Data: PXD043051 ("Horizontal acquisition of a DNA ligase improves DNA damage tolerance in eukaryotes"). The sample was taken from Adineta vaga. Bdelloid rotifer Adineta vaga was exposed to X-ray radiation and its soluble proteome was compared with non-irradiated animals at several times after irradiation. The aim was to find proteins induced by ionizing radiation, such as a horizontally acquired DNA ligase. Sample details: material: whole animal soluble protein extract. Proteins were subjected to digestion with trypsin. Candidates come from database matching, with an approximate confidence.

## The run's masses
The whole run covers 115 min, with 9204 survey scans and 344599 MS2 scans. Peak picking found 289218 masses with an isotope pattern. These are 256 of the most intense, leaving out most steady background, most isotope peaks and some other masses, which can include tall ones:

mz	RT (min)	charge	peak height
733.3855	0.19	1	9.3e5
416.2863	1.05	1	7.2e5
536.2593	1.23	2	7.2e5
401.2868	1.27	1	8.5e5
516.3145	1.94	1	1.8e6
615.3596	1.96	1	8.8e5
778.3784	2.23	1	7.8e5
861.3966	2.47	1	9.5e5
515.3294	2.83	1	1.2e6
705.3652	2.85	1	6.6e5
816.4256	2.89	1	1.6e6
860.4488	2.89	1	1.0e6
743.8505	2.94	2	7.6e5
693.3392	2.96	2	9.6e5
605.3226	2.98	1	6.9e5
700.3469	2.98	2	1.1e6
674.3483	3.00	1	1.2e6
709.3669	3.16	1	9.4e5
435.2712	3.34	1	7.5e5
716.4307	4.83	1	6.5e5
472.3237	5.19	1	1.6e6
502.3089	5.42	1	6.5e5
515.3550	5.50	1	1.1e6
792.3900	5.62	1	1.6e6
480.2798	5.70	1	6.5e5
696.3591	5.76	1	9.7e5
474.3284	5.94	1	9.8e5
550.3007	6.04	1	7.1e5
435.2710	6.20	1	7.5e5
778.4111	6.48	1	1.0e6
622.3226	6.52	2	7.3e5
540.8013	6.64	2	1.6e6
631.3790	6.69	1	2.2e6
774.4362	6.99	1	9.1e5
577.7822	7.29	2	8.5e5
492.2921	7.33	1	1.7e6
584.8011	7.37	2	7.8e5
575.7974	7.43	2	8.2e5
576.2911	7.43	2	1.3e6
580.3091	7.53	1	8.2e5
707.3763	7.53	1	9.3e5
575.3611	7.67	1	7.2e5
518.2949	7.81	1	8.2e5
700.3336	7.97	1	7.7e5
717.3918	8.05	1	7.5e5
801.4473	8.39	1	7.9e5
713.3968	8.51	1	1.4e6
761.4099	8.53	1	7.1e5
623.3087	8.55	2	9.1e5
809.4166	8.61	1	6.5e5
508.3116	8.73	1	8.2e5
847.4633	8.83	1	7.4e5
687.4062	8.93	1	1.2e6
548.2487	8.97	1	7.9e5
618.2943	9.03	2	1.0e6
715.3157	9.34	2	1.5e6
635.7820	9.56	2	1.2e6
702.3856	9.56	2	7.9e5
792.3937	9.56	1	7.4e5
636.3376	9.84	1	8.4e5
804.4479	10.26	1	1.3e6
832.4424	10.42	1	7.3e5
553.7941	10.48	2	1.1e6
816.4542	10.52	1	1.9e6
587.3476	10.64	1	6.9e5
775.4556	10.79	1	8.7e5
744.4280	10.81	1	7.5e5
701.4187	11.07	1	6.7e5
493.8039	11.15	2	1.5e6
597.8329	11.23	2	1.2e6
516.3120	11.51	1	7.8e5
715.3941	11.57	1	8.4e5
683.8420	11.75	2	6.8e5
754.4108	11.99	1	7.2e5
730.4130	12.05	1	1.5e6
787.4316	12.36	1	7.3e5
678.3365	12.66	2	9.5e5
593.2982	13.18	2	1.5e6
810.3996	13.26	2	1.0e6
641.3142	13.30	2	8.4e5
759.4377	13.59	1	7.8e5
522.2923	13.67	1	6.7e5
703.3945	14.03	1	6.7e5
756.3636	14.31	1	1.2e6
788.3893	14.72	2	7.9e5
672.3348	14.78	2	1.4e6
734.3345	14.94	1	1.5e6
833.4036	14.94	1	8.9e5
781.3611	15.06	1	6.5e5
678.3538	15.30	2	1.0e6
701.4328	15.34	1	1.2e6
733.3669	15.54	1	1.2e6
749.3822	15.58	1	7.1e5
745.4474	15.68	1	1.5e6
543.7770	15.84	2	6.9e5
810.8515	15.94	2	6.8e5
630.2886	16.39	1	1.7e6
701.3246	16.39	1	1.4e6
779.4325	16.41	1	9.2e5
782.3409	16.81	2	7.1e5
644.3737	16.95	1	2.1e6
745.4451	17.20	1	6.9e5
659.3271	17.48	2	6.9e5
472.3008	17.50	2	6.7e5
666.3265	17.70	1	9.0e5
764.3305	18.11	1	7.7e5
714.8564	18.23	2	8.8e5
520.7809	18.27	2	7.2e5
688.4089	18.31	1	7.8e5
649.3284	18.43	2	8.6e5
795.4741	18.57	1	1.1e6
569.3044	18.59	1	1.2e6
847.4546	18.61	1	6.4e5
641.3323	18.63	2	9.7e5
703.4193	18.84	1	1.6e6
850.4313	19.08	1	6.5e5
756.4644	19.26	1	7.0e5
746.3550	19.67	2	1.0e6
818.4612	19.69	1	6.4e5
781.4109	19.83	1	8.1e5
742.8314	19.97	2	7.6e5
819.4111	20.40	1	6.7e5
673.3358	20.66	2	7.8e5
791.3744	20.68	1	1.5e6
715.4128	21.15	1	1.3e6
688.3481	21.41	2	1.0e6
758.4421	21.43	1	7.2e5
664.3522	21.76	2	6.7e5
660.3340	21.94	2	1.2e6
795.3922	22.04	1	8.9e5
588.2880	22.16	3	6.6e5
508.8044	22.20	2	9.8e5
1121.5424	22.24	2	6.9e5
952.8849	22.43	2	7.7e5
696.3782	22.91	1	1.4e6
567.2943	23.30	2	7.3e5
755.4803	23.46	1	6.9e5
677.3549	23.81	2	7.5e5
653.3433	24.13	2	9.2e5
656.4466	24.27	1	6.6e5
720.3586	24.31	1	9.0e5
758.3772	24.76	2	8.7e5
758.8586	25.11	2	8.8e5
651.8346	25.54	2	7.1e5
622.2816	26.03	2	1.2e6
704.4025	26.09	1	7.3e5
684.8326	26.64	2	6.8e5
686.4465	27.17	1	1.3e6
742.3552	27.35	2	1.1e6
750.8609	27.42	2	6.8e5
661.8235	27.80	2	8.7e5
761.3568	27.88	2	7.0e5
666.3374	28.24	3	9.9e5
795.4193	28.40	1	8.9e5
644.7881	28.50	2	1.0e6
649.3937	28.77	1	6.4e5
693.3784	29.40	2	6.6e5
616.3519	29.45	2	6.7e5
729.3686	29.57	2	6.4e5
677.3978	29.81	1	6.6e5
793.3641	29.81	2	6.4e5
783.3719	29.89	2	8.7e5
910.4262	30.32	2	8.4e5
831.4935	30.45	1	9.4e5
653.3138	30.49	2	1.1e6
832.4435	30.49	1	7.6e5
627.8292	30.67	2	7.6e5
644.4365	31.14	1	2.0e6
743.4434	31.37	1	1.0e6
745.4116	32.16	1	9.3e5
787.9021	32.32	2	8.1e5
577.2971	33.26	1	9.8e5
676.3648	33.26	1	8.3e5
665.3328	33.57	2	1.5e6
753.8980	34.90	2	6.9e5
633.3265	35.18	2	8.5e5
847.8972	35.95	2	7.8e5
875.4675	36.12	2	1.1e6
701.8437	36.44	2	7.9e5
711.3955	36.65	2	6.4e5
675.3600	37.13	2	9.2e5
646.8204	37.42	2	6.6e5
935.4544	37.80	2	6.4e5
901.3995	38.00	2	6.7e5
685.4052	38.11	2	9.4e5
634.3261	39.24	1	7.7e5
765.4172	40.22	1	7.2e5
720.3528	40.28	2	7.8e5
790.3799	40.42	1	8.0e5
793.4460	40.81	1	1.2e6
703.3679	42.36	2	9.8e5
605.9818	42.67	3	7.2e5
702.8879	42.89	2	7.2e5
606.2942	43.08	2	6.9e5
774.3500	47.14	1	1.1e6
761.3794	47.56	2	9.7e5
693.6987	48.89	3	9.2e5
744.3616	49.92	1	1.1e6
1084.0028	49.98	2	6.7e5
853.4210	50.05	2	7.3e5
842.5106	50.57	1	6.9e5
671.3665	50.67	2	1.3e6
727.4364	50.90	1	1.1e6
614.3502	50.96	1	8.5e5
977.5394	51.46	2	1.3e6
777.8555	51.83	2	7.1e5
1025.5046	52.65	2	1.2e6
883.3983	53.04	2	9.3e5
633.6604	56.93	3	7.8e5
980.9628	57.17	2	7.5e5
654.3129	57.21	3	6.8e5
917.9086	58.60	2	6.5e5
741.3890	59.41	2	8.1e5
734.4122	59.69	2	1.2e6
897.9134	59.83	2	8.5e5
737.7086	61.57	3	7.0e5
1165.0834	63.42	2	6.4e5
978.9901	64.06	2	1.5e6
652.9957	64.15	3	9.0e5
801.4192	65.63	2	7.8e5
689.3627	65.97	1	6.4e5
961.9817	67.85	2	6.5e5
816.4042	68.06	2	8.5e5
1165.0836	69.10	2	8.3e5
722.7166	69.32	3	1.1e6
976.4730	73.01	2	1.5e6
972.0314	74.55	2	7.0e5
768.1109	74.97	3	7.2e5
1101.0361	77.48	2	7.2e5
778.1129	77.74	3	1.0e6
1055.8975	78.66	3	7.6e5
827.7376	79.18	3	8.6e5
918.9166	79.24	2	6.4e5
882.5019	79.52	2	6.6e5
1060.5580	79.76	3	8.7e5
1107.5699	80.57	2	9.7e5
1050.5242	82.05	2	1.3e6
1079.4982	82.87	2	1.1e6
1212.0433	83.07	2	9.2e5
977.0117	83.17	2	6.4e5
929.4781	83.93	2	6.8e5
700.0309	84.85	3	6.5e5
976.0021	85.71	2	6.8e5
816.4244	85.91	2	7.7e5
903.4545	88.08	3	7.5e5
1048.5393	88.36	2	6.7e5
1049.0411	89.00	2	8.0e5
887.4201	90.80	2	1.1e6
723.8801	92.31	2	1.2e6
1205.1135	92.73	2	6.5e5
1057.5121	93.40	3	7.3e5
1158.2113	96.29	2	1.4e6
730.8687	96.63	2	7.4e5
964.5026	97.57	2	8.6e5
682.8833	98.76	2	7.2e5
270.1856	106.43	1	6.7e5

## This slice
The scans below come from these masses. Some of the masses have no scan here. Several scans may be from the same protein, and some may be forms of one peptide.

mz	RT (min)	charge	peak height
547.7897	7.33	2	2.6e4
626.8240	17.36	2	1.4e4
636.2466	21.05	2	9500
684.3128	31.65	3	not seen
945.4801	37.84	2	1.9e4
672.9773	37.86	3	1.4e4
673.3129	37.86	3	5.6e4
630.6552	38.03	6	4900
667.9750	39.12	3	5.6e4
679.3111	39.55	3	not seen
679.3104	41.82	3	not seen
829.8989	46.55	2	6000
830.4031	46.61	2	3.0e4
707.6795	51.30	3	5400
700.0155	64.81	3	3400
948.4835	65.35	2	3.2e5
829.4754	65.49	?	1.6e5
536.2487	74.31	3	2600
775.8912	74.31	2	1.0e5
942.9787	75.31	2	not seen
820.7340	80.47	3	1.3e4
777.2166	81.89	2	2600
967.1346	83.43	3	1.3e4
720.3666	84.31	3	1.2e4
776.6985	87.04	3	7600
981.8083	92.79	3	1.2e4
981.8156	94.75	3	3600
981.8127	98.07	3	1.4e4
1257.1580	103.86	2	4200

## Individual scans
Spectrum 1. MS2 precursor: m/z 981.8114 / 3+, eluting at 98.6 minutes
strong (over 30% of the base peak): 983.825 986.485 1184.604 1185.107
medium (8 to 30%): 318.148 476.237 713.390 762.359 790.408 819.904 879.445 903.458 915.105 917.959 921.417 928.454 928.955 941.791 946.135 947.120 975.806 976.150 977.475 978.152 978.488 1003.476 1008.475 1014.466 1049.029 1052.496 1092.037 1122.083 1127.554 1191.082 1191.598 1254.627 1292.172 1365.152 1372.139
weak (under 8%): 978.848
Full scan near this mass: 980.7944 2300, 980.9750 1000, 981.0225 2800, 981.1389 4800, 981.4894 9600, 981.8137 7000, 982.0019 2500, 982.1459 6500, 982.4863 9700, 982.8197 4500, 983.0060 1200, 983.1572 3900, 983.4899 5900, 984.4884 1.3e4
Candidate peptides:
#1 TLSSSSQASIEIDSLHEGIDFYSTVTR, 0.40
#2 TLSSSSQASIEIDSLHEGVDFYSTITR, 0.15
The evidence is split between these peptides.
Annotated peaks for the first candidate:
m/z 1365.152: y25^2
m/z 476.237: b5
m/z 762.359: b8
m/z 978.488: b19^2
m/z 1191.082: b22^2
m/z 917.959: y16-H2O^2
m/z 819.904: b16-H2O^2
m/z 975.806: parent-H2O^3
m/z 976.150: parent-NH3^3

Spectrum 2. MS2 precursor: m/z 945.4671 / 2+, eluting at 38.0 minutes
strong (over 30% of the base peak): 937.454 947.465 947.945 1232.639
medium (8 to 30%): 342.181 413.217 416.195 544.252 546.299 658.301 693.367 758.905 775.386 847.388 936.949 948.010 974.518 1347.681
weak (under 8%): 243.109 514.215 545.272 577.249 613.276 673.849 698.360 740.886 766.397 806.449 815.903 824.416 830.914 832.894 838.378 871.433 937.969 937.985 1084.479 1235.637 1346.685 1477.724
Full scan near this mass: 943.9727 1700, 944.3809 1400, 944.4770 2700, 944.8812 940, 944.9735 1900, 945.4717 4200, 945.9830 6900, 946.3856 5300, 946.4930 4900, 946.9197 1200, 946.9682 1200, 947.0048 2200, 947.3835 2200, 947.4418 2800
Candidate peptides:
#1 NQVAMNPNNTIFDAK[Carbamidomethyl]R, 0.65
Annotated peaks:
m/z 546.299: y4
m/z 693.367: y5
m/z 806.449: y6
m/z 1232.639: y10
m/z 1346.685: y11
m/z 673.849: y11^2
m/z 1477.724: y12
m/z 824.416: y14^2
m/z 243.109: b2
m/z 342.181: b3
m/z 413.217: b4
m/z 544.252: b5
m/z 658.301: b6
m/z 1084.479: b10
m/z 815.903: y14-NH3^2
m/z 936.949: parent-NH3^2
m/z 416.195: int VAMN
m/z 937.454: parent-NH3^2 M+1

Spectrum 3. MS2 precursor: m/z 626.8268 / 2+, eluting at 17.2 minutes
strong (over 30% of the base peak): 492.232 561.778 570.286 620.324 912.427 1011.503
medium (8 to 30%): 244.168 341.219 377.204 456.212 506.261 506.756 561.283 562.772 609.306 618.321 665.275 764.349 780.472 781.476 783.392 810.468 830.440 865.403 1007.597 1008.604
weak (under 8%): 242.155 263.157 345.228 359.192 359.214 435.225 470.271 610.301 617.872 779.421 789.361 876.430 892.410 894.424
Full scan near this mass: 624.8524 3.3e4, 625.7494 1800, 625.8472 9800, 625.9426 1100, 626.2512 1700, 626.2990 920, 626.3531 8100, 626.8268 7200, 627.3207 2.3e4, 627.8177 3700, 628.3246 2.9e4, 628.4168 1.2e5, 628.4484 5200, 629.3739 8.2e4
Candidate peptides:
#1 IQVEYRSETK, 0.65
Annotated peaks:
m/z 377.204: y3
m/z 783.392: y6
m/z 912.427: y7
m/z 1011.503: y8
m/z 506.261: y8^2
m/z 570.286: y9^2
m/z 341.219: b3
m/z 359.192: y3-H2O
m/z 894.424: y7-H2O
m/z 561.283: y9-H2O^2
m/z 561.778: y9-NH3^2
m/z 618.321: parent-NH3^2

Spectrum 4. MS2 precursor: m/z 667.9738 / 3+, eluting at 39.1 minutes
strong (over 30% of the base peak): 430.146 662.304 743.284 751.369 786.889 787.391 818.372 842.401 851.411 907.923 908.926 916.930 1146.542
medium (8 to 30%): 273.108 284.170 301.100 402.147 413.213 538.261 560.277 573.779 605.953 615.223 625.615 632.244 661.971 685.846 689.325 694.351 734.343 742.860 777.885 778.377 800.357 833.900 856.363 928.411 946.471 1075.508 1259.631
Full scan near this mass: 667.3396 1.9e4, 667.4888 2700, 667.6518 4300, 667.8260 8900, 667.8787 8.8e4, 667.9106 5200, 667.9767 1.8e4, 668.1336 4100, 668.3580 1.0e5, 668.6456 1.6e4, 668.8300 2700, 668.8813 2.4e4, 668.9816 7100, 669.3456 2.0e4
Candidate peptides: no reliable match

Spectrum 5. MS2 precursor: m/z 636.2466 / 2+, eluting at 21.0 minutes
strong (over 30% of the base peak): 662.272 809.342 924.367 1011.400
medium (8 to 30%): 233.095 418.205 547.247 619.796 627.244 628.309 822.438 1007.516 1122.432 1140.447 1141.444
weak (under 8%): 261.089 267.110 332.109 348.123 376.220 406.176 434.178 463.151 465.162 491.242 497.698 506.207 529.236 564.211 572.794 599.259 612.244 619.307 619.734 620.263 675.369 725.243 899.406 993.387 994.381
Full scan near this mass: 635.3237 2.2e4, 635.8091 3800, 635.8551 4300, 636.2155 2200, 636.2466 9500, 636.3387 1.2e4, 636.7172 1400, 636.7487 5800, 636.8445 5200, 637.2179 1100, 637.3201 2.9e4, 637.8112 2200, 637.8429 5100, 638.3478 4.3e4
Candidate peptides:
#1 MESDFDENER, 0.99
Annotated peaks:
m/z 418.205: y3
m/z 547.247: y4
m/z 662.272: y5
m/z 809.342: y6
m/z 924.367: y7
m/z 1011.400: y8
m/z 506.207: y8^2
m/z 1140.447: y9
m/z 261.089: b2
m/z 348.123: b3
m/z 463.151: b4
m/z 725.243: b6
m/z 529.236: y4-H2O
m/z 993.387: y8-H2O
m/z 994.381: y8-NH3
m/z 497.698: y8-NH3^2
m/z 1122.432: y9-H2O
m/z 233.095: a2
m/z 627.244: parent-H2O^2
m/z 332.109: int ESD
m/z 465.162: int SDFD
m/z 1141.444: y9 M+1

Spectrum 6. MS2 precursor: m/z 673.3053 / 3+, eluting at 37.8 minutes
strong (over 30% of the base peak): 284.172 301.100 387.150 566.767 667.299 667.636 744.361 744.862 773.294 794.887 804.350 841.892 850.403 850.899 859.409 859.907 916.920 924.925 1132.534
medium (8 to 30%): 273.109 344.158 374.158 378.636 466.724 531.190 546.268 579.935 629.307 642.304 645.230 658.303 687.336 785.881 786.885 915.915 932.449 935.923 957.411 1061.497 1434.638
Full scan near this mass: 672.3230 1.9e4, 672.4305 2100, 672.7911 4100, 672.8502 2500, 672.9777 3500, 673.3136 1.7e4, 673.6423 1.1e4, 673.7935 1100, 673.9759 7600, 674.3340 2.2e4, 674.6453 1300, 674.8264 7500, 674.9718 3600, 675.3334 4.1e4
Candidate peptides: no reliable match

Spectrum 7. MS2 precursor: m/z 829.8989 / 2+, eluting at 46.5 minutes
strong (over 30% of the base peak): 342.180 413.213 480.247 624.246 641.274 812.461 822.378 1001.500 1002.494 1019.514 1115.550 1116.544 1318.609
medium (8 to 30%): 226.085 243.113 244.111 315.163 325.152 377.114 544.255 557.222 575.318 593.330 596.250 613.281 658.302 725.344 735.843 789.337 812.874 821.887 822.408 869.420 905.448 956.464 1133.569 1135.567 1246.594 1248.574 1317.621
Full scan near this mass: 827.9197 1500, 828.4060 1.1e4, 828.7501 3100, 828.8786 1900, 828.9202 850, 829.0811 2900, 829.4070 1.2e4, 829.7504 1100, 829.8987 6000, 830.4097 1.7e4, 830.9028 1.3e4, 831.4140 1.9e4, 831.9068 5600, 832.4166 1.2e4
Candidate peptides:
#1 NQVAMNPNNT[Dehydrated]IFDAK, 0.80
Annotated peaks:
m/z 480.247: y4
m/z 593.330: y5
m/z 1001.500: y9
m/z 1115.550: y10
m/z 1246.594: y11
m/z 1317.621: y12
m/z 243.113: b2
m/z 342.180: b3
m/z 413.213: b4
m/z 544.255: b5
m/z 658.302: b6
m/z 315.163: y3-H2O
m/z 575.318: y5-H2O
m/z 226.085: b2-NH3
m/z 325.152: b3-NH3
m/z 641.274: b6-NH3
m/z 1116.544: y10 M+1

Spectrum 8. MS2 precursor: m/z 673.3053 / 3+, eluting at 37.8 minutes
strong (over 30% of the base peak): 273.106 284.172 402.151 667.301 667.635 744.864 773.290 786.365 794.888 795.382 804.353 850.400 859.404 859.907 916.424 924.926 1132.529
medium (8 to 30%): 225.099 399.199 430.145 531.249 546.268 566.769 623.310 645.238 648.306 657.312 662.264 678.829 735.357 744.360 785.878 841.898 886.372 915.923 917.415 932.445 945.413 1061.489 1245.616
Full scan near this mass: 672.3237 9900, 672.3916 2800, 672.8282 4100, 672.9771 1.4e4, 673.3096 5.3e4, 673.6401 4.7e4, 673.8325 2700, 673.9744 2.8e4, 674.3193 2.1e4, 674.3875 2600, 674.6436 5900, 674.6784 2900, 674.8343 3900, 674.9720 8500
Candidate peptides: no confident match

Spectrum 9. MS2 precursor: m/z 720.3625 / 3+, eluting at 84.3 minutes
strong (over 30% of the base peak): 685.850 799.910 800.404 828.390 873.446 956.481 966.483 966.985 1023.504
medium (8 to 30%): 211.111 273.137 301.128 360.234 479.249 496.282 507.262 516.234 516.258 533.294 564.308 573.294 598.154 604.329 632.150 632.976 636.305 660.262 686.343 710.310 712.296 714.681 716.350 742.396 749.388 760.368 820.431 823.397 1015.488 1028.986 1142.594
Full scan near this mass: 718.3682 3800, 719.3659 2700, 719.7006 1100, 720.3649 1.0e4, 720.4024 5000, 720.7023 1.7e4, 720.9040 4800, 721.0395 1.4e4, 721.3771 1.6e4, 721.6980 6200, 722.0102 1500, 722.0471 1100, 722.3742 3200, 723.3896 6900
Candidate peptides:
#1 INWFDLDLSVKPYETYR, 0.99
Annotated peaks:
m/z 828.390: y6
m/z 956.481: y7
m/z 1142.594: y9
m/z 685.850: y11^2
m/z 742.396: y12^2
m/z 799.910: y13^2
m/z 873.446: y14^2
m/z 966.483: y15^2
m/z 1023.504: y16^2
m/z 211.111: b2-NH3

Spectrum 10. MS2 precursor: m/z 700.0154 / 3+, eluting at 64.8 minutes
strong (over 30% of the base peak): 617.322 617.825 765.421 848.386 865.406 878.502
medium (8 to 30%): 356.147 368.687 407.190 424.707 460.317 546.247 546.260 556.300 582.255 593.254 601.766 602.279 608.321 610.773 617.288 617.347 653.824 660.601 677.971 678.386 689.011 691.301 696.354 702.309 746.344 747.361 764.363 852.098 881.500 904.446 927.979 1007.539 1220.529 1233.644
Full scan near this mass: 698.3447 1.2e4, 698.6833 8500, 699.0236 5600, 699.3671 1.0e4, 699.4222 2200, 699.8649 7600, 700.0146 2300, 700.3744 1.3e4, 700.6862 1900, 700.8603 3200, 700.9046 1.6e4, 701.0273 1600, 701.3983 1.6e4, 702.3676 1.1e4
Candidate peptides:
#1 NETK[Carbamidomethyl]SFTPEEISSMVLTK, 0.70
Annotated peaks:
m/z 460.317: y4
m/z 678.386: y6
m/z 765.421: y7
m/z 878.502: y8
m/z 1007.539: y9
m/z 1233.644: y11
m/z 617.322: y11^2
m/z 927.979: y16^2
m/z 617.288: b5
m/z 764.363: b6
m/z 865.406: b7
m/z 546.260: b9^2
m/z 1220.529: b10
m/z 610.773: b10^2
m/z 608.321: y11-H2O^2
m/z 746.344: b6-H2O
m/z 848.386: b7-NH3
m/z 601.766: b10-H2O^2
m/z 702.309: b12-NH3^2
m/z 356.147: int PEE
m/z 617.825: y11^2 M+1

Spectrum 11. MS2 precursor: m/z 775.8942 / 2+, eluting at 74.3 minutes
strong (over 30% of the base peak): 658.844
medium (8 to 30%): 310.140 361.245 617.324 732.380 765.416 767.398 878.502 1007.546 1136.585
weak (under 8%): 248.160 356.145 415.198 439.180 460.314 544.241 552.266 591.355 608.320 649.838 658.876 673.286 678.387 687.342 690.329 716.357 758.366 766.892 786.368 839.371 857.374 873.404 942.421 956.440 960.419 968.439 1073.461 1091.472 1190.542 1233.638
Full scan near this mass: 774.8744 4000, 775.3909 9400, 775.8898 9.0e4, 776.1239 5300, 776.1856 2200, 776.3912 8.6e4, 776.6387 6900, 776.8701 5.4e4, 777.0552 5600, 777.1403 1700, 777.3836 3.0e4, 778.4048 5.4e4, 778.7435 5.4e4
Candidate peptides:
#1 SFT[Dehydrated]PEEISSMVLTK, 0.90
Annotated peaks:
m/z 248.160: y2
m/z 361.245: y3
m/z 460.314: y4
m/z 591.355: y5
m/z 678.387: y6
m/z 765.416: y7
m/z 878.502: y8
m/z 1007.546: y9
m/z 1136.585: y10
m/z 1233.638: y11
m/z 617.324: y11^2
m/z 658.844: y12^2
m/z 732.380: y13^2
m/z 415.198: b4
m/z 544.241: b5
m/z 673.286: b6
m/z 786.368: b7
m/z 873.404: b8
m/z 1091.472: b10
m/z 1190.542: b11
m/z 608.320: y11-H2O^2
m/z 649.838: y12-H2O^2
m/z 942.421: b9-H2O
m/z 1073.461: b10-H2O
m/z 766.892: parent-H2O^2
m/z 310.140: int T[Dehydrated]PE
m/z 356.145: int PEE
m/z 439.180: int T[Dehydrated]PEE
m/z 767.398: parent-H2O^2 M+1

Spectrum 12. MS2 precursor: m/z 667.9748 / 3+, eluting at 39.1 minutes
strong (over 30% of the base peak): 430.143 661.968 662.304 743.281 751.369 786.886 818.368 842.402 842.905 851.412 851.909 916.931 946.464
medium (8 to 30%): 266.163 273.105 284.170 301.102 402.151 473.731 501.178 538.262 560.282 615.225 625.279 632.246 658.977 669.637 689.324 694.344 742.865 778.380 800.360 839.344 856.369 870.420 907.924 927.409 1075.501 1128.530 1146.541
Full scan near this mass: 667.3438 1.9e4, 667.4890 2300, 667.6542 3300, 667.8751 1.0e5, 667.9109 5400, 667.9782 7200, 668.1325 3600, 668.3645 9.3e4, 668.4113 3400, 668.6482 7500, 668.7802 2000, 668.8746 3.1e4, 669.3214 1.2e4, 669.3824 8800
Candidate peptides: unknown

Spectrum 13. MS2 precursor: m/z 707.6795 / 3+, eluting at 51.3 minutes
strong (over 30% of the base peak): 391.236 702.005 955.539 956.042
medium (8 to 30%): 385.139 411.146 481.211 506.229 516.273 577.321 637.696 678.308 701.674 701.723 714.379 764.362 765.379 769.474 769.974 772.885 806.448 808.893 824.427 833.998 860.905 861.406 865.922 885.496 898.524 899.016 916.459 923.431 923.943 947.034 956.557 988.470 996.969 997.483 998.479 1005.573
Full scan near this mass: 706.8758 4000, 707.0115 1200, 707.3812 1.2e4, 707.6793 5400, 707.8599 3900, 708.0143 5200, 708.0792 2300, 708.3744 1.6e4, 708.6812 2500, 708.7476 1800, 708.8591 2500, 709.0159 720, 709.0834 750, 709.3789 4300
Candidate peptides:
#1 KFDDATVQADMK[Carbamidomethyl]HWPFK, 0.55
#2 KFDDATVQADM[Carbamidomethyl]KHWPFK, 0.10
These differ only in where the modification sits.
Annotated peaks for the first candidate:
m/z 391.236: y3
m/z 577.321: y4
m/z 714.379: y5
m/z 772.885: y12^2
m/z 865.922: y14^2
m/z 923.431: y15^2
m/z 996.969: y16^2
m/z 506.229: b4
m/z 678.308: b6
m/z 988.470: y16-NH3^2
m/z 764.362: b13-NH3^2
m/z 701.674: parent-H2O^3
m/z 702.005: parent-NH3^3

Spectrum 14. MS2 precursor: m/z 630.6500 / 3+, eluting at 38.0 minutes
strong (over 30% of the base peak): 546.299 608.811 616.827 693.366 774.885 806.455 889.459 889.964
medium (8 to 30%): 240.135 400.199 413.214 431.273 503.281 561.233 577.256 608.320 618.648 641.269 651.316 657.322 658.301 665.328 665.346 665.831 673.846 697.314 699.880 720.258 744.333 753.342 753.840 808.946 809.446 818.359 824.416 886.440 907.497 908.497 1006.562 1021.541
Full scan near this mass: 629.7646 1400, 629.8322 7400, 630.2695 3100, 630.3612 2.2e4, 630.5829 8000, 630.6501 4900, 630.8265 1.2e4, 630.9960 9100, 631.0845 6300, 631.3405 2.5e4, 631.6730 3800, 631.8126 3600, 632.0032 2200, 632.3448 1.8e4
Candidate peptides:
#1 NQVAMNPNNTIFDAK[Carbamidomethyl]R, 0.70
Annotated peaks:
m/z 431.273: y3
m/z 546.299: y4
m/z 693.366: y5
m/z 806.455: y6
m/z 907.497: y7
m/z 1021.541: y8
m/z 616.827: y10^2
m/z 673.846: y11^2
m/z 774.885: y13^2
m/z 824.416: y14^2
m/z 413.214: b4
m/z 658.301: b6
m/z 608.320: y10-NH3^2
m/z 665.328: y11-NH3^2
m/z 641.269: b6-NH3
m/z 665.831: y11-NH3^2 M+1

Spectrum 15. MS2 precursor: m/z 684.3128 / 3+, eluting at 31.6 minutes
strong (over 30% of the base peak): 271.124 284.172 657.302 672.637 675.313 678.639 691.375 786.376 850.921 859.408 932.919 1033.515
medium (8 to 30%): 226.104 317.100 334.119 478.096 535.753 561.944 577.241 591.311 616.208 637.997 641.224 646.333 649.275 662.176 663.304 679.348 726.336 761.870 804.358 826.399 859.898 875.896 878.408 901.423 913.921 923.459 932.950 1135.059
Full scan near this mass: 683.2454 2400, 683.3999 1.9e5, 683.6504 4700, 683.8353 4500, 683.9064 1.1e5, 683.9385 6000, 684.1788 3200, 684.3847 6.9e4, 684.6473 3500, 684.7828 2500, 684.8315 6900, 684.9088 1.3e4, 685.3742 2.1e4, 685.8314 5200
Candidate peptides: unknown

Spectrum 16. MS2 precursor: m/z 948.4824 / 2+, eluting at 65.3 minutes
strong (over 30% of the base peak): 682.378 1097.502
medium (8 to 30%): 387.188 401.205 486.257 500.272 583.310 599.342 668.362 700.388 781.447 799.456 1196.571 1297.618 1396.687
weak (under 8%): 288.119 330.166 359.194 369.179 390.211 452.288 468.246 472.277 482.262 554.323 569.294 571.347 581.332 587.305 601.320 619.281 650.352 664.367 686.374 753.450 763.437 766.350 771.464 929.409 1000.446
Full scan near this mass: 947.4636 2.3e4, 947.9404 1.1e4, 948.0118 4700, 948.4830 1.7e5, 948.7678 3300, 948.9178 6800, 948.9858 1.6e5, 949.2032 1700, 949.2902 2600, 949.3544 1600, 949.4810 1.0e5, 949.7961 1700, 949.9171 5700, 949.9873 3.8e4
Candidate peptides:
#1 ISEAVVTVPAYFNDSQR, 0.98
Annotated peaks:
m/z 390.211: y3
m/z 619.281: y5
m/z 766.350: y6
m/z 929.409: y7
m/z 1000.446: y8
m/z 1097.502: y9
m/z 1196.571: y10
m/z 1297.618: y11
m/z 1396.687: y12
m/z 330.166: b3
m/z 401.205: b4
m/z 500.272: b5
m/z 599.342: b6
m/z 700.388: b7
m/z 799.456: b8
m/z 482.262: b5-H2O
m/z 581.332: b6-H2O
m/z 682.378: b7-H2O
m/z 781.447: b8-H2O
m/z 472.277: a5
m/z 571.347: a6
m/z 771.464: a8
m/z 288.119: int SEA
m/z 387.188: int SEAV

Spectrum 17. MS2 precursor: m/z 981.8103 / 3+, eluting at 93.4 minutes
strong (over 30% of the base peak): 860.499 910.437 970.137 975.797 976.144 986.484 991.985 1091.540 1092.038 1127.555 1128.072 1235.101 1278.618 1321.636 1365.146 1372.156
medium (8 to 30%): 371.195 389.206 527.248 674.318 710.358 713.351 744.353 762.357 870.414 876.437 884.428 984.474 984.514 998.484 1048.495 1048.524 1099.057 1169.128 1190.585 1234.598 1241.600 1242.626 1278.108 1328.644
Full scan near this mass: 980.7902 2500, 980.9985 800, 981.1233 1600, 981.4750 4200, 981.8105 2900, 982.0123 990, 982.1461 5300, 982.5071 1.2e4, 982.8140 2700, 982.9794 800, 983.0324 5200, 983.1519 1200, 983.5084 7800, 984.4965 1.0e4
Candidate peptides:
#1 TLSSSSQASIEIDSLHEGVDFYSTITR, 0.50
#2 TLSSSSQASIEIDSLHEGIDFYSTVTR, 0.30
The evidence is split between these peptides.
Annotated peaks for the first candidate:
m/z 870.414: y15^2
m/z 1234.598: y22^2
m/z 1321.636: y24^2
m/z 1365.146: y25^2
m/z 910.437: y25^3
m/z 389.206: b4
m/z 762.357: b8
m/z 1091.540: b11
m/z 1278.108: b24^2
m/z 984.474: y8-H2O
m/z 371.195: b4-H2O
m/z 744.353: b8-H2O
m/z 884.428: b17-H2O^2
m/z 975.797: parent-H2O^3
m/z 976.144: parent-NH3^3
m/z 1235.101: y22^2 M+1
m/z 1278.618: b24^2 M+1

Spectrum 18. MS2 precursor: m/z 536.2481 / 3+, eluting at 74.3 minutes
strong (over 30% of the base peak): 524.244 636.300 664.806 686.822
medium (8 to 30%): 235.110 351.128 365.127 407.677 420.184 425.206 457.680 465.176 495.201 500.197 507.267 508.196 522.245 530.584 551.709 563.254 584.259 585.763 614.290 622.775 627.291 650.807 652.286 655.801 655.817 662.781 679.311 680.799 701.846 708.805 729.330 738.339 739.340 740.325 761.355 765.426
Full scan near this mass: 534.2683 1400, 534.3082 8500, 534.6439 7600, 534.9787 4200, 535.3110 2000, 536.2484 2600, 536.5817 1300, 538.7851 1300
Candidate peptides: no reliable match

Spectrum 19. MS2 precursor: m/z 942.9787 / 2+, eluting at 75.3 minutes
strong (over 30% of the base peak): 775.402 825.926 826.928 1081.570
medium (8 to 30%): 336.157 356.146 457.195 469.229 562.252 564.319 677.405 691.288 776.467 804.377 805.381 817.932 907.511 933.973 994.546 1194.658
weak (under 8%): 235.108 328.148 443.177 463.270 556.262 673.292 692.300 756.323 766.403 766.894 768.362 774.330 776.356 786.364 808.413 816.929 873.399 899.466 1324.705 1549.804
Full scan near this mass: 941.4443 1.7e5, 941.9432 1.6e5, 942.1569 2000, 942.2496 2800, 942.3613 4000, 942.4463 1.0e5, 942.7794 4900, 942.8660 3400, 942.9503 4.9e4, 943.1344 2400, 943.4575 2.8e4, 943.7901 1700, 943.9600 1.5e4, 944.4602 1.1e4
Candidate peptides:
#1 SFTPEEISSMVLTK[Carbamidomethyl]MK, 0.65
#2 SFTPEEISSMVLTKM[Carbamidomethyl]K, 0.05
These differ only in where the modification sits.
Annotated peaks for the first candidate:
m/z 463.270: y3
m/z 564.319: y4
m/z 677.405: y5
m/z 776.467: y6
m/z 907.511: y7
m/z 994.546: y8
m/z 1081.570: y9
m/z 1194.658: y10
m/z 1549.804: y13
m/z 775.402: y13^2
m/z 825.926: y14^2
m/z 899.466: y15^2
m/z 235.108: b2
m/z 336.157: b3
m/z 562.252: b5
m/z 691.288: b6
m/z 804.377: b7
m/z 766.403: y13-H2O^2
m/z 766.894: y13-NH3^2
m/z 816.929: y14-H2O^2
m/z 673.292: b6-H2O
m/z 786.364: b7-H2O
m/z 873.399: b8-H2O
m/z 933.973: parent-H2O^2
m/z 328.148: int TPE
m/z 356.146: int PEE
m/z 457.195: int TPEE
m/z 469.229: int PEEI
m/z 556.262: int PEEIS
m/z 805.381: b7 M+1

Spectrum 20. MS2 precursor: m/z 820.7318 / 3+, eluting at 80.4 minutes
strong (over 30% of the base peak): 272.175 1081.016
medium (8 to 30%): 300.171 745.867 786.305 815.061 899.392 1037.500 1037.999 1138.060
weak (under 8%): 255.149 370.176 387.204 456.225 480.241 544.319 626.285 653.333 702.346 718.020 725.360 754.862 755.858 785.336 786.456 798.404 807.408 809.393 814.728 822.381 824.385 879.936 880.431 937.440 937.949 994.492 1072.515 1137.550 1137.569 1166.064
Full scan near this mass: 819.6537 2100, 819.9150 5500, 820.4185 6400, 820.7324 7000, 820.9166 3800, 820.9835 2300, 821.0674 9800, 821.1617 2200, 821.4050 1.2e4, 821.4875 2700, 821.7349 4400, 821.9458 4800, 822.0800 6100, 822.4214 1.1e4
Candidate peptides:
#1 WISSIDIHPLGDNILC[Carbamidomethyl]GGYDSK, 0.45
#2 WISSIDIHPLGDNIIC[Carbamidomethyl]GGYDSK, 0.45
Mass alone cannot separate the I and L versions.
Annotated peaks for the first candidate:
m/z 626.285: y6
m/z 786.305: y7
m/z 899.392: y8
m/z 754.862: y14^2
m/z 879.936: y16^2
m/z 937.440: y17^2
m/z 1037.500: y19^2
m/z 1081.016: y20^2
m/z 1137.550: y21^2
m/z 300.171: b2
m/z 387.204: b3
m/z 702.346: b6
m/z 1072.515: y20-NH3^2
m/z 456.225: b4-H2O
m/z 937.949: b17-NH3^2
m/z 272.175: a2
m/z 814.728: parent-H2O^3
m/z 815.061: parent-NH3^3
m/z 880.431: y16^2 M+1
m/z 1037.999: y19^2 M+1
m/z 1138.060: y21^2 M+1

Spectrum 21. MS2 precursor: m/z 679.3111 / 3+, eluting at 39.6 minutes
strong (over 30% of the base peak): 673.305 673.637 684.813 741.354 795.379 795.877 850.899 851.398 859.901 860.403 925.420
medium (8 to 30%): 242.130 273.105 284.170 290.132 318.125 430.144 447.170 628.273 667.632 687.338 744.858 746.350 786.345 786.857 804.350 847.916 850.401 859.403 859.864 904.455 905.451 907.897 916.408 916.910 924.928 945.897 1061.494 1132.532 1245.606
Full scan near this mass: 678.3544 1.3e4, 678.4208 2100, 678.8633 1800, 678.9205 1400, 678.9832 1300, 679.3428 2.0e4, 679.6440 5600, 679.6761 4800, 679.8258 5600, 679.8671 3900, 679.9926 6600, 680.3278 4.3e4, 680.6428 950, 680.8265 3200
Candidate peptides:
#1 WMETN[Deamidated]QLAEKDEFEHK, 0.90
#2 WMETNQ[Deamidated]LAEKDEFEHK, 0.05
These differ only in where the modification sits.
Annotated peaks for the first candidate:
m/z 284.170: y2
m/z 804.350: y6
m/z 1061.494: y8
m/z 1132.532: y9
m/z 1245.606: y10
m/z 687.338: y11^2
m/z 744.858: y12^2
m/z 795.379: y13^2
m/z 859.901: y14^2
m/z 925.420: y15^2
m/z 318.125: b2
m/z 447.170: b3
m/z 786.345: y6-H2O
m/z 786.857: y13-NH3^2
m/z 850.899: y14-H2O^2
m/z 851.398: y14-NH3^2
m/z 916.408: y15-H2O^2
m/z 916.910: y15-NH3^2
m/z 290.132: a2
m/z 673.305: parent-H2O^3
m/z 673.637: parent-NH3^3
m/z 860.403: y14^2 M+1

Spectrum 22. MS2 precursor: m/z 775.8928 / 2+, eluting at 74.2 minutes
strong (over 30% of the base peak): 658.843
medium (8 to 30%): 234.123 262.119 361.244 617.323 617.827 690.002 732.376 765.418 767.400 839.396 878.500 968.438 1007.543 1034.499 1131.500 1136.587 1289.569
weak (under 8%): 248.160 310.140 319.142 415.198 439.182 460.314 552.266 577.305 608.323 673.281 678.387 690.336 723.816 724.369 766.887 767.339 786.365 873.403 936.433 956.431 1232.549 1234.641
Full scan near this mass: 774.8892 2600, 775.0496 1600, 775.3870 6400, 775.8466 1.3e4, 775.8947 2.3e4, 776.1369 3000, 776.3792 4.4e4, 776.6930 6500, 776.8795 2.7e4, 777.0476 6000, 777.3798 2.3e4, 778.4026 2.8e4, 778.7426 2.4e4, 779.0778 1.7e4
Same precursor as scan 11 and at about the same time. The peaks in common include that scan's y6, y7, y8, y9, y10, y11^2, y12^2 and y13^2.
Candidate peptides:
#1 SFT[Dehydrated]PEEISSMVLTK, 0.90
Annotated peaks:
m/z 248.160: y2
m/z 361.244: y3
m/z 460.314: y4
m/z 678.387: y6
m/z 765.418: y7
m/z 878.500: y8
m/z 1007.543: y9
m/z 1136.587: y10
m/z 617.323: y11^2
m/z 658.843: y12^2
m/z 732.376: y13^2
m/z 415.198: b4
m/z 673.281: b6
m/z 786.365: b7
m/z 873.403: b8
m/z 608.323: y11-H2O^2
m/z 766.887: parent-H2O^2
m/z 310.140: int T[Dehydrated]PE
m/z 439.182: int T[Dehydrated]PEE
m/z 617.827: y11^2 M+1

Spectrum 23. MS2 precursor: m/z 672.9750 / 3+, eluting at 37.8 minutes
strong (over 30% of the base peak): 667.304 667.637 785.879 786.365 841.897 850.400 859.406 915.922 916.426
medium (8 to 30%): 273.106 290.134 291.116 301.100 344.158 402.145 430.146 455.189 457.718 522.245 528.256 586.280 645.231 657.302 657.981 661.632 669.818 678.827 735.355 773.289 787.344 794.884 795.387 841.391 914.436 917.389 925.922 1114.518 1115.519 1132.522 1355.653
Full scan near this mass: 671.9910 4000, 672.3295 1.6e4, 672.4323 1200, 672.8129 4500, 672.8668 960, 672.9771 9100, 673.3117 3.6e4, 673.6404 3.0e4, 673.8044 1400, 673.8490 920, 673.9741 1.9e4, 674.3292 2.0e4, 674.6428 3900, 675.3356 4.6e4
Candidate peptides: no confident match

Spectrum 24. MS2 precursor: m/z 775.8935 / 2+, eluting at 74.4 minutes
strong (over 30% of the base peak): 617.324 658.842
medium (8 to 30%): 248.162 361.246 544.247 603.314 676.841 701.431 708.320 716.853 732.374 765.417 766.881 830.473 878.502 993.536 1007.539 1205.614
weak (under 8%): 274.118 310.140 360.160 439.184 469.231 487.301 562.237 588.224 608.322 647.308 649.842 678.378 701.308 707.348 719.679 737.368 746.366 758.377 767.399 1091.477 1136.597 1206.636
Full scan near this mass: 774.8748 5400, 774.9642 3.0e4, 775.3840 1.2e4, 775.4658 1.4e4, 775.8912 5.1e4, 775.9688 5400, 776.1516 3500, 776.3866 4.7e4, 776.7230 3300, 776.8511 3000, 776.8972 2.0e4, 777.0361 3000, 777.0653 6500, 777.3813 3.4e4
The same precursor as scan 11 and at about the same time. The peaks in common include that scan's y6, y7, y8, y9, y10, y11^2, y12^2 and y13^2.
Candidate peptides:
#1 SFT[Dehydrated]PEEISSMVLTK, 0.85
Annotated peaks:
m/z 248.162: y2
m/z 361.246: y3
m/z 678.378: y6
m/z 765.417: y7
m/z 878.502: y8
m/z 1007.539: y9
m/z 1136.597: y10
m/z 617.324: y11^2
m/z 658.842: y12^2
m/z 732.374: y13^2
m/z 544.247: b5
m/z 1091.477: b10
m/z 608.322: y11-H2O^2
m/z 649.842: y12-H2O^2
m/z 766.881: parent-H2O^2
m/z 310.140: int T[Dehydrated]PE
m/z 439.184: int T[Dehydrated]PEE
m/z 469.231: int PEEI

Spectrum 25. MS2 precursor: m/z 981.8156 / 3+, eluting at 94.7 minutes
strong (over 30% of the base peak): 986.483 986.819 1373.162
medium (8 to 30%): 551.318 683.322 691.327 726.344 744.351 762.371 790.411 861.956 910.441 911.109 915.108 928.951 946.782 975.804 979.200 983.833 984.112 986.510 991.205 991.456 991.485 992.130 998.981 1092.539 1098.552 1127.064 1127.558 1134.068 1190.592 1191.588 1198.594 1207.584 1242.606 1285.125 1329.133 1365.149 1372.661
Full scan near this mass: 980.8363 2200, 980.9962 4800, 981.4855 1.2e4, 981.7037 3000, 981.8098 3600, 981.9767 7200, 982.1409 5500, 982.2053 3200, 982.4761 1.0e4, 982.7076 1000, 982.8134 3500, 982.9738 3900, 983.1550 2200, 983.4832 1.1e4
Candidate peptides:
#1 TLSSSSQASIEIDSLHEGVDFYSTITR, 0.30
#2 TLSSSSQASIEIDSLHEGIDFYSTVTR, 0.30
The evidence is split between these peptides.
Annotated peaks for the first candidate:
m/z 991.485: y17^2
m/z 1127.064: y20^2
m/z 1365.149: y25^2
m/z 910.441: y25^3
m/z 691.327: b7
m/z 762.371: b8
m/z 744.351: b8-H2O
m/z 975.804: parent-H2O^3
m/z 1127.558: y20^2 M+1

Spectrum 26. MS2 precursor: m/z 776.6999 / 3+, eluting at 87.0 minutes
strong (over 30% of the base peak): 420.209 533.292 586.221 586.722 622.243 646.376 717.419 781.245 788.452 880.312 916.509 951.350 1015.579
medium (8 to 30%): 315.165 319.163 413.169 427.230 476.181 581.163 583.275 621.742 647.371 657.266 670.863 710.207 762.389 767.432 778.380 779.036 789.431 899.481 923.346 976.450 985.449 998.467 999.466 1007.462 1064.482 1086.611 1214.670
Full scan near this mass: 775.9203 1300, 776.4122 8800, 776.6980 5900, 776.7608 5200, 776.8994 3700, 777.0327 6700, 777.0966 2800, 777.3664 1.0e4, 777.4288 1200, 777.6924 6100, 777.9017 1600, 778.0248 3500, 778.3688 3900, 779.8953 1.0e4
Candidate peptides:
#1 SINPDEAVAYGASVQAAILTGDK + a calcium ion in place of two protons (+37.947 Da) (site open), 0.40
Annotated peaks:
m/z 319.163: y3
m/z 420.209: y4
m/z 533.292: y5
m/z 646.376: y6
m/z 717.419: y7
m/z 788.452: y8
m/z 916.509: y9
m/z 1015.579: y10
m/z 1007.462: y20^2
m/z 315.165: b3
m/z 899.481: y9-NH3
m/z 998.467: y20-H2O^2

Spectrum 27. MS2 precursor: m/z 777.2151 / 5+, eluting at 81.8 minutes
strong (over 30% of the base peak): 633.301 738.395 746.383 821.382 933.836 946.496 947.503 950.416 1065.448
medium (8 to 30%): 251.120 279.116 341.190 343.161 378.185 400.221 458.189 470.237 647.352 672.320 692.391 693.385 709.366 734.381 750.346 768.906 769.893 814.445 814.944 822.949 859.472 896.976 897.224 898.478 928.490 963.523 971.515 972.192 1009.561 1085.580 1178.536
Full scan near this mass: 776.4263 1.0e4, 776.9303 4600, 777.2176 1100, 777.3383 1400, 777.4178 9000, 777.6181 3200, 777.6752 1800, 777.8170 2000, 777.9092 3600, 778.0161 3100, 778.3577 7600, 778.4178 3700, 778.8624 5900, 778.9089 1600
Candidate peptides: unidentified

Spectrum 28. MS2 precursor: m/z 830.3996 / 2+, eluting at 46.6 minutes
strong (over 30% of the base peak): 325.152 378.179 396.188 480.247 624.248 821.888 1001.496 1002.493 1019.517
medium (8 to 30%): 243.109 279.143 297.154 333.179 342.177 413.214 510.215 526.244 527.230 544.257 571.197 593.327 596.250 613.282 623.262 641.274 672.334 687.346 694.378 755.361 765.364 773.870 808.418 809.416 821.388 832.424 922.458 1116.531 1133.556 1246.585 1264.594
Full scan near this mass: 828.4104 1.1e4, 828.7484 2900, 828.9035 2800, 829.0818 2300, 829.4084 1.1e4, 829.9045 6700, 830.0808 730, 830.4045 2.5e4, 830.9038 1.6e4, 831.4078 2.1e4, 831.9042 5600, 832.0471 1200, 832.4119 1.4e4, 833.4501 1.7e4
Candidate peptides: none found

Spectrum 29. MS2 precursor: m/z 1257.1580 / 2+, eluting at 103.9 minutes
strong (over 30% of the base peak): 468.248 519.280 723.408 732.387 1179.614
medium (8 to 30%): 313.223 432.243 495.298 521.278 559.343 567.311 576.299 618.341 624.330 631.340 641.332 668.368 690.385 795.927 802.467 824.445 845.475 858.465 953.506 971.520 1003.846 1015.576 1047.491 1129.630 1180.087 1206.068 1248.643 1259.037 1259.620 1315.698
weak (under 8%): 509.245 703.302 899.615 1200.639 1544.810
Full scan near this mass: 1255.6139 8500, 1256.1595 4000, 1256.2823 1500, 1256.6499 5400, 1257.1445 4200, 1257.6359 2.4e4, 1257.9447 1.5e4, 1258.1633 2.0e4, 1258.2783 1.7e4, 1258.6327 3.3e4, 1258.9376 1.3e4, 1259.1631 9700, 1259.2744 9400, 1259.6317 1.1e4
Candidate peptides:
#1 GVPQIEVTFDINANGVLNVSAIDK, 0.80
Annotated peaks:
m/z 1015.576: y10
m/z 1129.630: y11
m/z 1200.639: y12
m/z 495.298: b5
m/z 624.330: b6
m/z 723.408: b7
m/z 824.445: b8
m/z 971.520: b9
m/z 953.506: b9-H2O
m/z 1248.643: parent-NH3^2
m/z 468.248: int PQIE
m/z 567.311: int PQIEV

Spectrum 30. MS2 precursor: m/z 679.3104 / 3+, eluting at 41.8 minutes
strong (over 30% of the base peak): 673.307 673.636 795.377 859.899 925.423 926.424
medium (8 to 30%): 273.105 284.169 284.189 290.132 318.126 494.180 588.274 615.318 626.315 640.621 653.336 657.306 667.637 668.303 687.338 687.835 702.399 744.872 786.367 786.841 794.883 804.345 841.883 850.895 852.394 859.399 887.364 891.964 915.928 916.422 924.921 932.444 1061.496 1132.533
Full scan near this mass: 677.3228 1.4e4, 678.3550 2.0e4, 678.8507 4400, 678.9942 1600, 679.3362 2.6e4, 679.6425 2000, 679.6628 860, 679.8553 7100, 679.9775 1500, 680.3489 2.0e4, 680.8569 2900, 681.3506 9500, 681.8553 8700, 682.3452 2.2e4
Same precursor as scan 21, but 2 min later. Recurring here: that scan's y2, y6, y8, y9, y11^2, y13^2, y14^2 and y15^2.
Candidate peptides:
#1 WMETN[Deamidated]QLAEKDEFEHK, 0.80
#2 WMETNQ[Deamidated]LAEKDEFEHK, 0.15
These differ only in where the modification sits.
Annotated peaks for the first candidate:
m/z 284.169: y2
m/z 804.345: y6
m/z 932.444: y7
m/z 1061.496: y8
m/z 1132.533: y9
m/z 687.338: y11^2
m/z 795.377: y13^2
m/z 859.899: y14^2
m/z 925.423: y15^2
m/z 318.126: b2
m/z 786.367: y13-H2O^2
m/z 850.895: y14-H2O^2
m/z 916.422: y15-H2O^2
m/z 887.364: b7-NH3
m/z 290.132: a2
m/z 673.307: parent-H2O^3
m/z 673.636: parent-NH3^3
m/z 687.835: y11^2 M+1

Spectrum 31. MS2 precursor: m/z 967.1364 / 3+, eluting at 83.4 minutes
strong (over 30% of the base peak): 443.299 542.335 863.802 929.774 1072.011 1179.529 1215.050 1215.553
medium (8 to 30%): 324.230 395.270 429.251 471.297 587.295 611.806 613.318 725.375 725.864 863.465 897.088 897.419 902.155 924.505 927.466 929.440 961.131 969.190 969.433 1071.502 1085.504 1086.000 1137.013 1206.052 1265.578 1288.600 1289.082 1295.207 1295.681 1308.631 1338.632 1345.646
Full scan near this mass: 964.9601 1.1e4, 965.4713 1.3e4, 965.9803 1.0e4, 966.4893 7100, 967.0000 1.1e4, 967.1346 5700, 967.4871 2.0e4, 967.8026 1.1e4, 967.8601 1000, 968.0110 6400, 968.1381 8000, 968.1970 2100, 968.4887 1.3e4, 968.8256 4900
Candidate peptides:
#1 LPLFASTSDDGTC[Carbamidomethyl]IISHC[Carbamidomethyl]SVYSDLLK, 0.60
Annotated peaks:
m/z 924.505: y8
m/z 1308.631: y11
m/z 1085.504: y19^2
m/z 1179.529: y21^2
m/z 1215.050: y22^2
m/z 1288.600: y23^2
m/z 897.088: y24^3
m/z 929.440: y25^3
m/z 324.230: b3
m/z 471.297: b4
m/z 542.335: b5
m/z 1206.052: y22-H2O^2
m/z 443.299: a4
m/z 961.131: parent-H2O^3
m/z 429.251: int PLFA
m/z 897.419: y24^3 M+1
m/z 929.774: y25^3 M+1
m/z 1086.000: y19^2 M+1
m/z 1215.553: y22^2 M+1

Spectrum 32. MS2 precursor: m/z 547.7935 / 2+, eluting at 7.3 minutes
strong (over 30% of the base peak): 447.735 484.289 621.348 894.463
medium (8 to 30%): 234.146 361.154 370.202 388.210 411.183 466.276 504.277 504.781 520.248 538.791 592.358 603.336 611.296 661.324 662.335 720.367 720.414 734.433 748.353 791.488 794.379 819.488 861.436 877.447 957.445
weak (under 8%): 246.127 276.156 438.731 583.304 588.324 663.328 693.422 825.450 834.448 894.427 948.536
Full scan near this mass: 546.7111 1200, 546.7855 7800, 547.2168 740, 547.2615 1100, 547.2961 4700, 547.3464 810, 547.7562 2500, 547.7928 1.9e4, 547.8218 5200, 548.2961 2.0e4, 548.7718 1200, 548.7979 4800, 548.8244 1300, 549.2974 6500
Candidate peptides:
#1 SIC[Carbamidomethyl]IHHLSK, 0.99
Annotated peaks:
m/z 234.146: y2
m/z 484.289: y4
m/z 621.348: y5
m/z 734.433: y6
m/z 894.463: y7
m/z 447.735: y7^2
m/z 504.277: y8^2
m/z 361.154: b3
m/z 611.296: b5
m/z 748.353: b6
m/z 861.436: b7
m/z 466.276: y4-H2O
m/z 603.336: y5-H2O
m/z 438.731: y7-H2O^2
m/z 583.304: a5
m/z 720.367: a6
m/z 538.791: parent-H2O^2
m/z 388.210: int IHH
m/z 411.183: int C[Carbamidomethyl]IH
m/z 504.781: y8^2 M+1
Apparently also in the isolation window: RLPPQQVEK, 2+, precursor 547.82. Ions: y2 276.156, b5 592.358, b6 720.414, b7 819.488, y7 825.450

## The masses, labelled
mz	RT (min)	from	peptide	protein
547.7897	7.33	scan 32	SIC[Carbamidomethyl]IHHLSK	BOP1 N-terminal domain-containing protein (A0A816GJT9)
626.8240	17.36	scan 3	IQVEYRSETK (uncertain)	a variant or close relative of Heat shock protein 70 (A0A815IB00), if the peptide is right
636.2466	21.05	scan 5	MESDFDENER	BOP1 N-terminal domain-containing protein (A0A816GJT9)
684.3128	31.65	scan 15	unknown	-
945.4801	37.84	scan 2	NQVAMNPNNTIFDAK[Carbamidomethyl]R (uncertain)	a variant or close relative of Heat shock protein 70 (A0A815IB00), if the peptide is right
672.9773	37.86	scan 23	unknown	-
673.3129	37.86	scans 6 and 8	unknown	-
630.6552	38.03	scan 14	NQVAMNPNNTIFDAK[Carbamidomethyl]R (uncertain)	a variant or close relative of Heat shock protein 70 (A0A815IB00), if the peptide is right
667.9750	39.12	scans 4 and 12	unknown	-
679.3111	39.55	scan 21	WMETN[Deamidated]QLAEKDEFEHK (site uncertain)	a variant or close relative of Heat shock protein 70 (A0A815IB00)
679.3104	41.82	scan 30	WMETN[Deamidated]QLAEKDEFEHK (site uncertain)	a variant or close relative of Heat shock protein 70 (A0A815IB00)
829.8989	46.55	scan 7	NQVAMNPNNT[Dehydrated]IFDAK (uncertain)	a variant or close relative of Heat shock protein 70 (A0A815IB00), if the peptide is right
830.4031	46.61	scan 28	unknown	-
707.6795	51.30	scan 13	KFDDATVQADMK[Carbamidomethyl]HWPFK (uncertain)	a variant or close relative of Heat shock protein 70 (A0A815IB00), if the peptide is right
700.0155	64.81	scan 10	NETK[Carbamidomethyl]SFTPEEISSMVLTK (uncertain)	a variant or close relative of Heat shock protein 70 (A0A815IB00), if the peptide is right
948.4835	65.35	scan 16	ISEAVVTVPAYFNDSQR	a variant or close relative of Heat shock protein 70 (A0A815IB00)
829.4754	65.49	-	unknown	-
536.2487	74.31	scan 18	unknown	-
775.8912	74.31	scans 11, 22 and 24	SFT[Dehydrated]PEEISSMVLTK	a variant or close relative of Heat shock protein 70 (A0A815IB00)
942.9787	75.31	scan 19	SFTPEEISSMVLTK[Carbamidomethyl]MK (uncertain)	a variant or close relative of Heat shock protein 70 (A0A815IB00), if the peptide is right
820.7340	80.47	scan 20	WISSIDIHPLGDNILC[Carbamidomethyl]GGYDSK (I or L uncertain)	BOP1 N-terminal domain-containing protein (A0A816GJT9)
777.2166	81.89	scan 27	unknown	-
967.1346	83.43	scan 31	LPLFASTSDDGTC[Carbamidomethyl]IISHC[Carbamidomethyl]SVYSDLLK (uncertain)	BOP1 N-terminal domain-containing protein (A0A816GJT9), if the peptide is right
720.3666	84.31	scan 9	INWFDLDLSVKPYETYR	BOP1 N-terminal domain-containing protein (A0A816GJT9)
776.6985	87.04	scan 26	SINPDEAVAYGASVQAAILTGDK and a calcium ion in place of two protons (+37.947 Da), position not fixed by the fragments (only a guess)	a variant or close relative of Heat shock protein 70 (A0A815IB00), if the peptide is right
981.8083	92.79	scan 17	TLSSSSQASIEIDSLHEGVDFYSTITR (uncertain)	Heat shock protein 70 (A0A815IB00), if the peptide is right
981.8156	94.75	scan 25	TLSSSSQASIEIDSLHEGVDFYSTITR (only a guess)	Heat shock protein 70 (A0A815IB00), if the peptide is right
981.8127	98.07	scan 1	TLSSSSQASIEIDSLHEGIDFYSTVTR (only a guess)	a variant or close relative of Heat shock protein 70 (A0A815IB00), if the peptide is right
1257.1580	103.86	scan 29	GVPQIEVTFDINANGVLNVSAIDK (uncertain)	a variant or close relative of Heat shock protein 70 (A0A815IB00), if the peptide is right

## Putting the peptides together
- Scans 5, 9, 20 and 32: 4 peptides of BOP1 N-terminal domain-containing protein (XAT740_LOCUS59655, A0A816GJT9, Adineta ricciae). These scans cover residues 43-52, 277-285 and 339-377 of its 464 residues. Scan 31 may belong here too.
- Scans 11, 16, 21, 22, 24 and 30: 3 peptides of Heat shock protein 70 (XAT740_LOCUS32156, A0A815IB00, Adineta ricciae) or of its close relatives. Scans 1, 2, 3, 7, 10, 13, 14, 17, 19, 25, 26 and 29 may belong here too.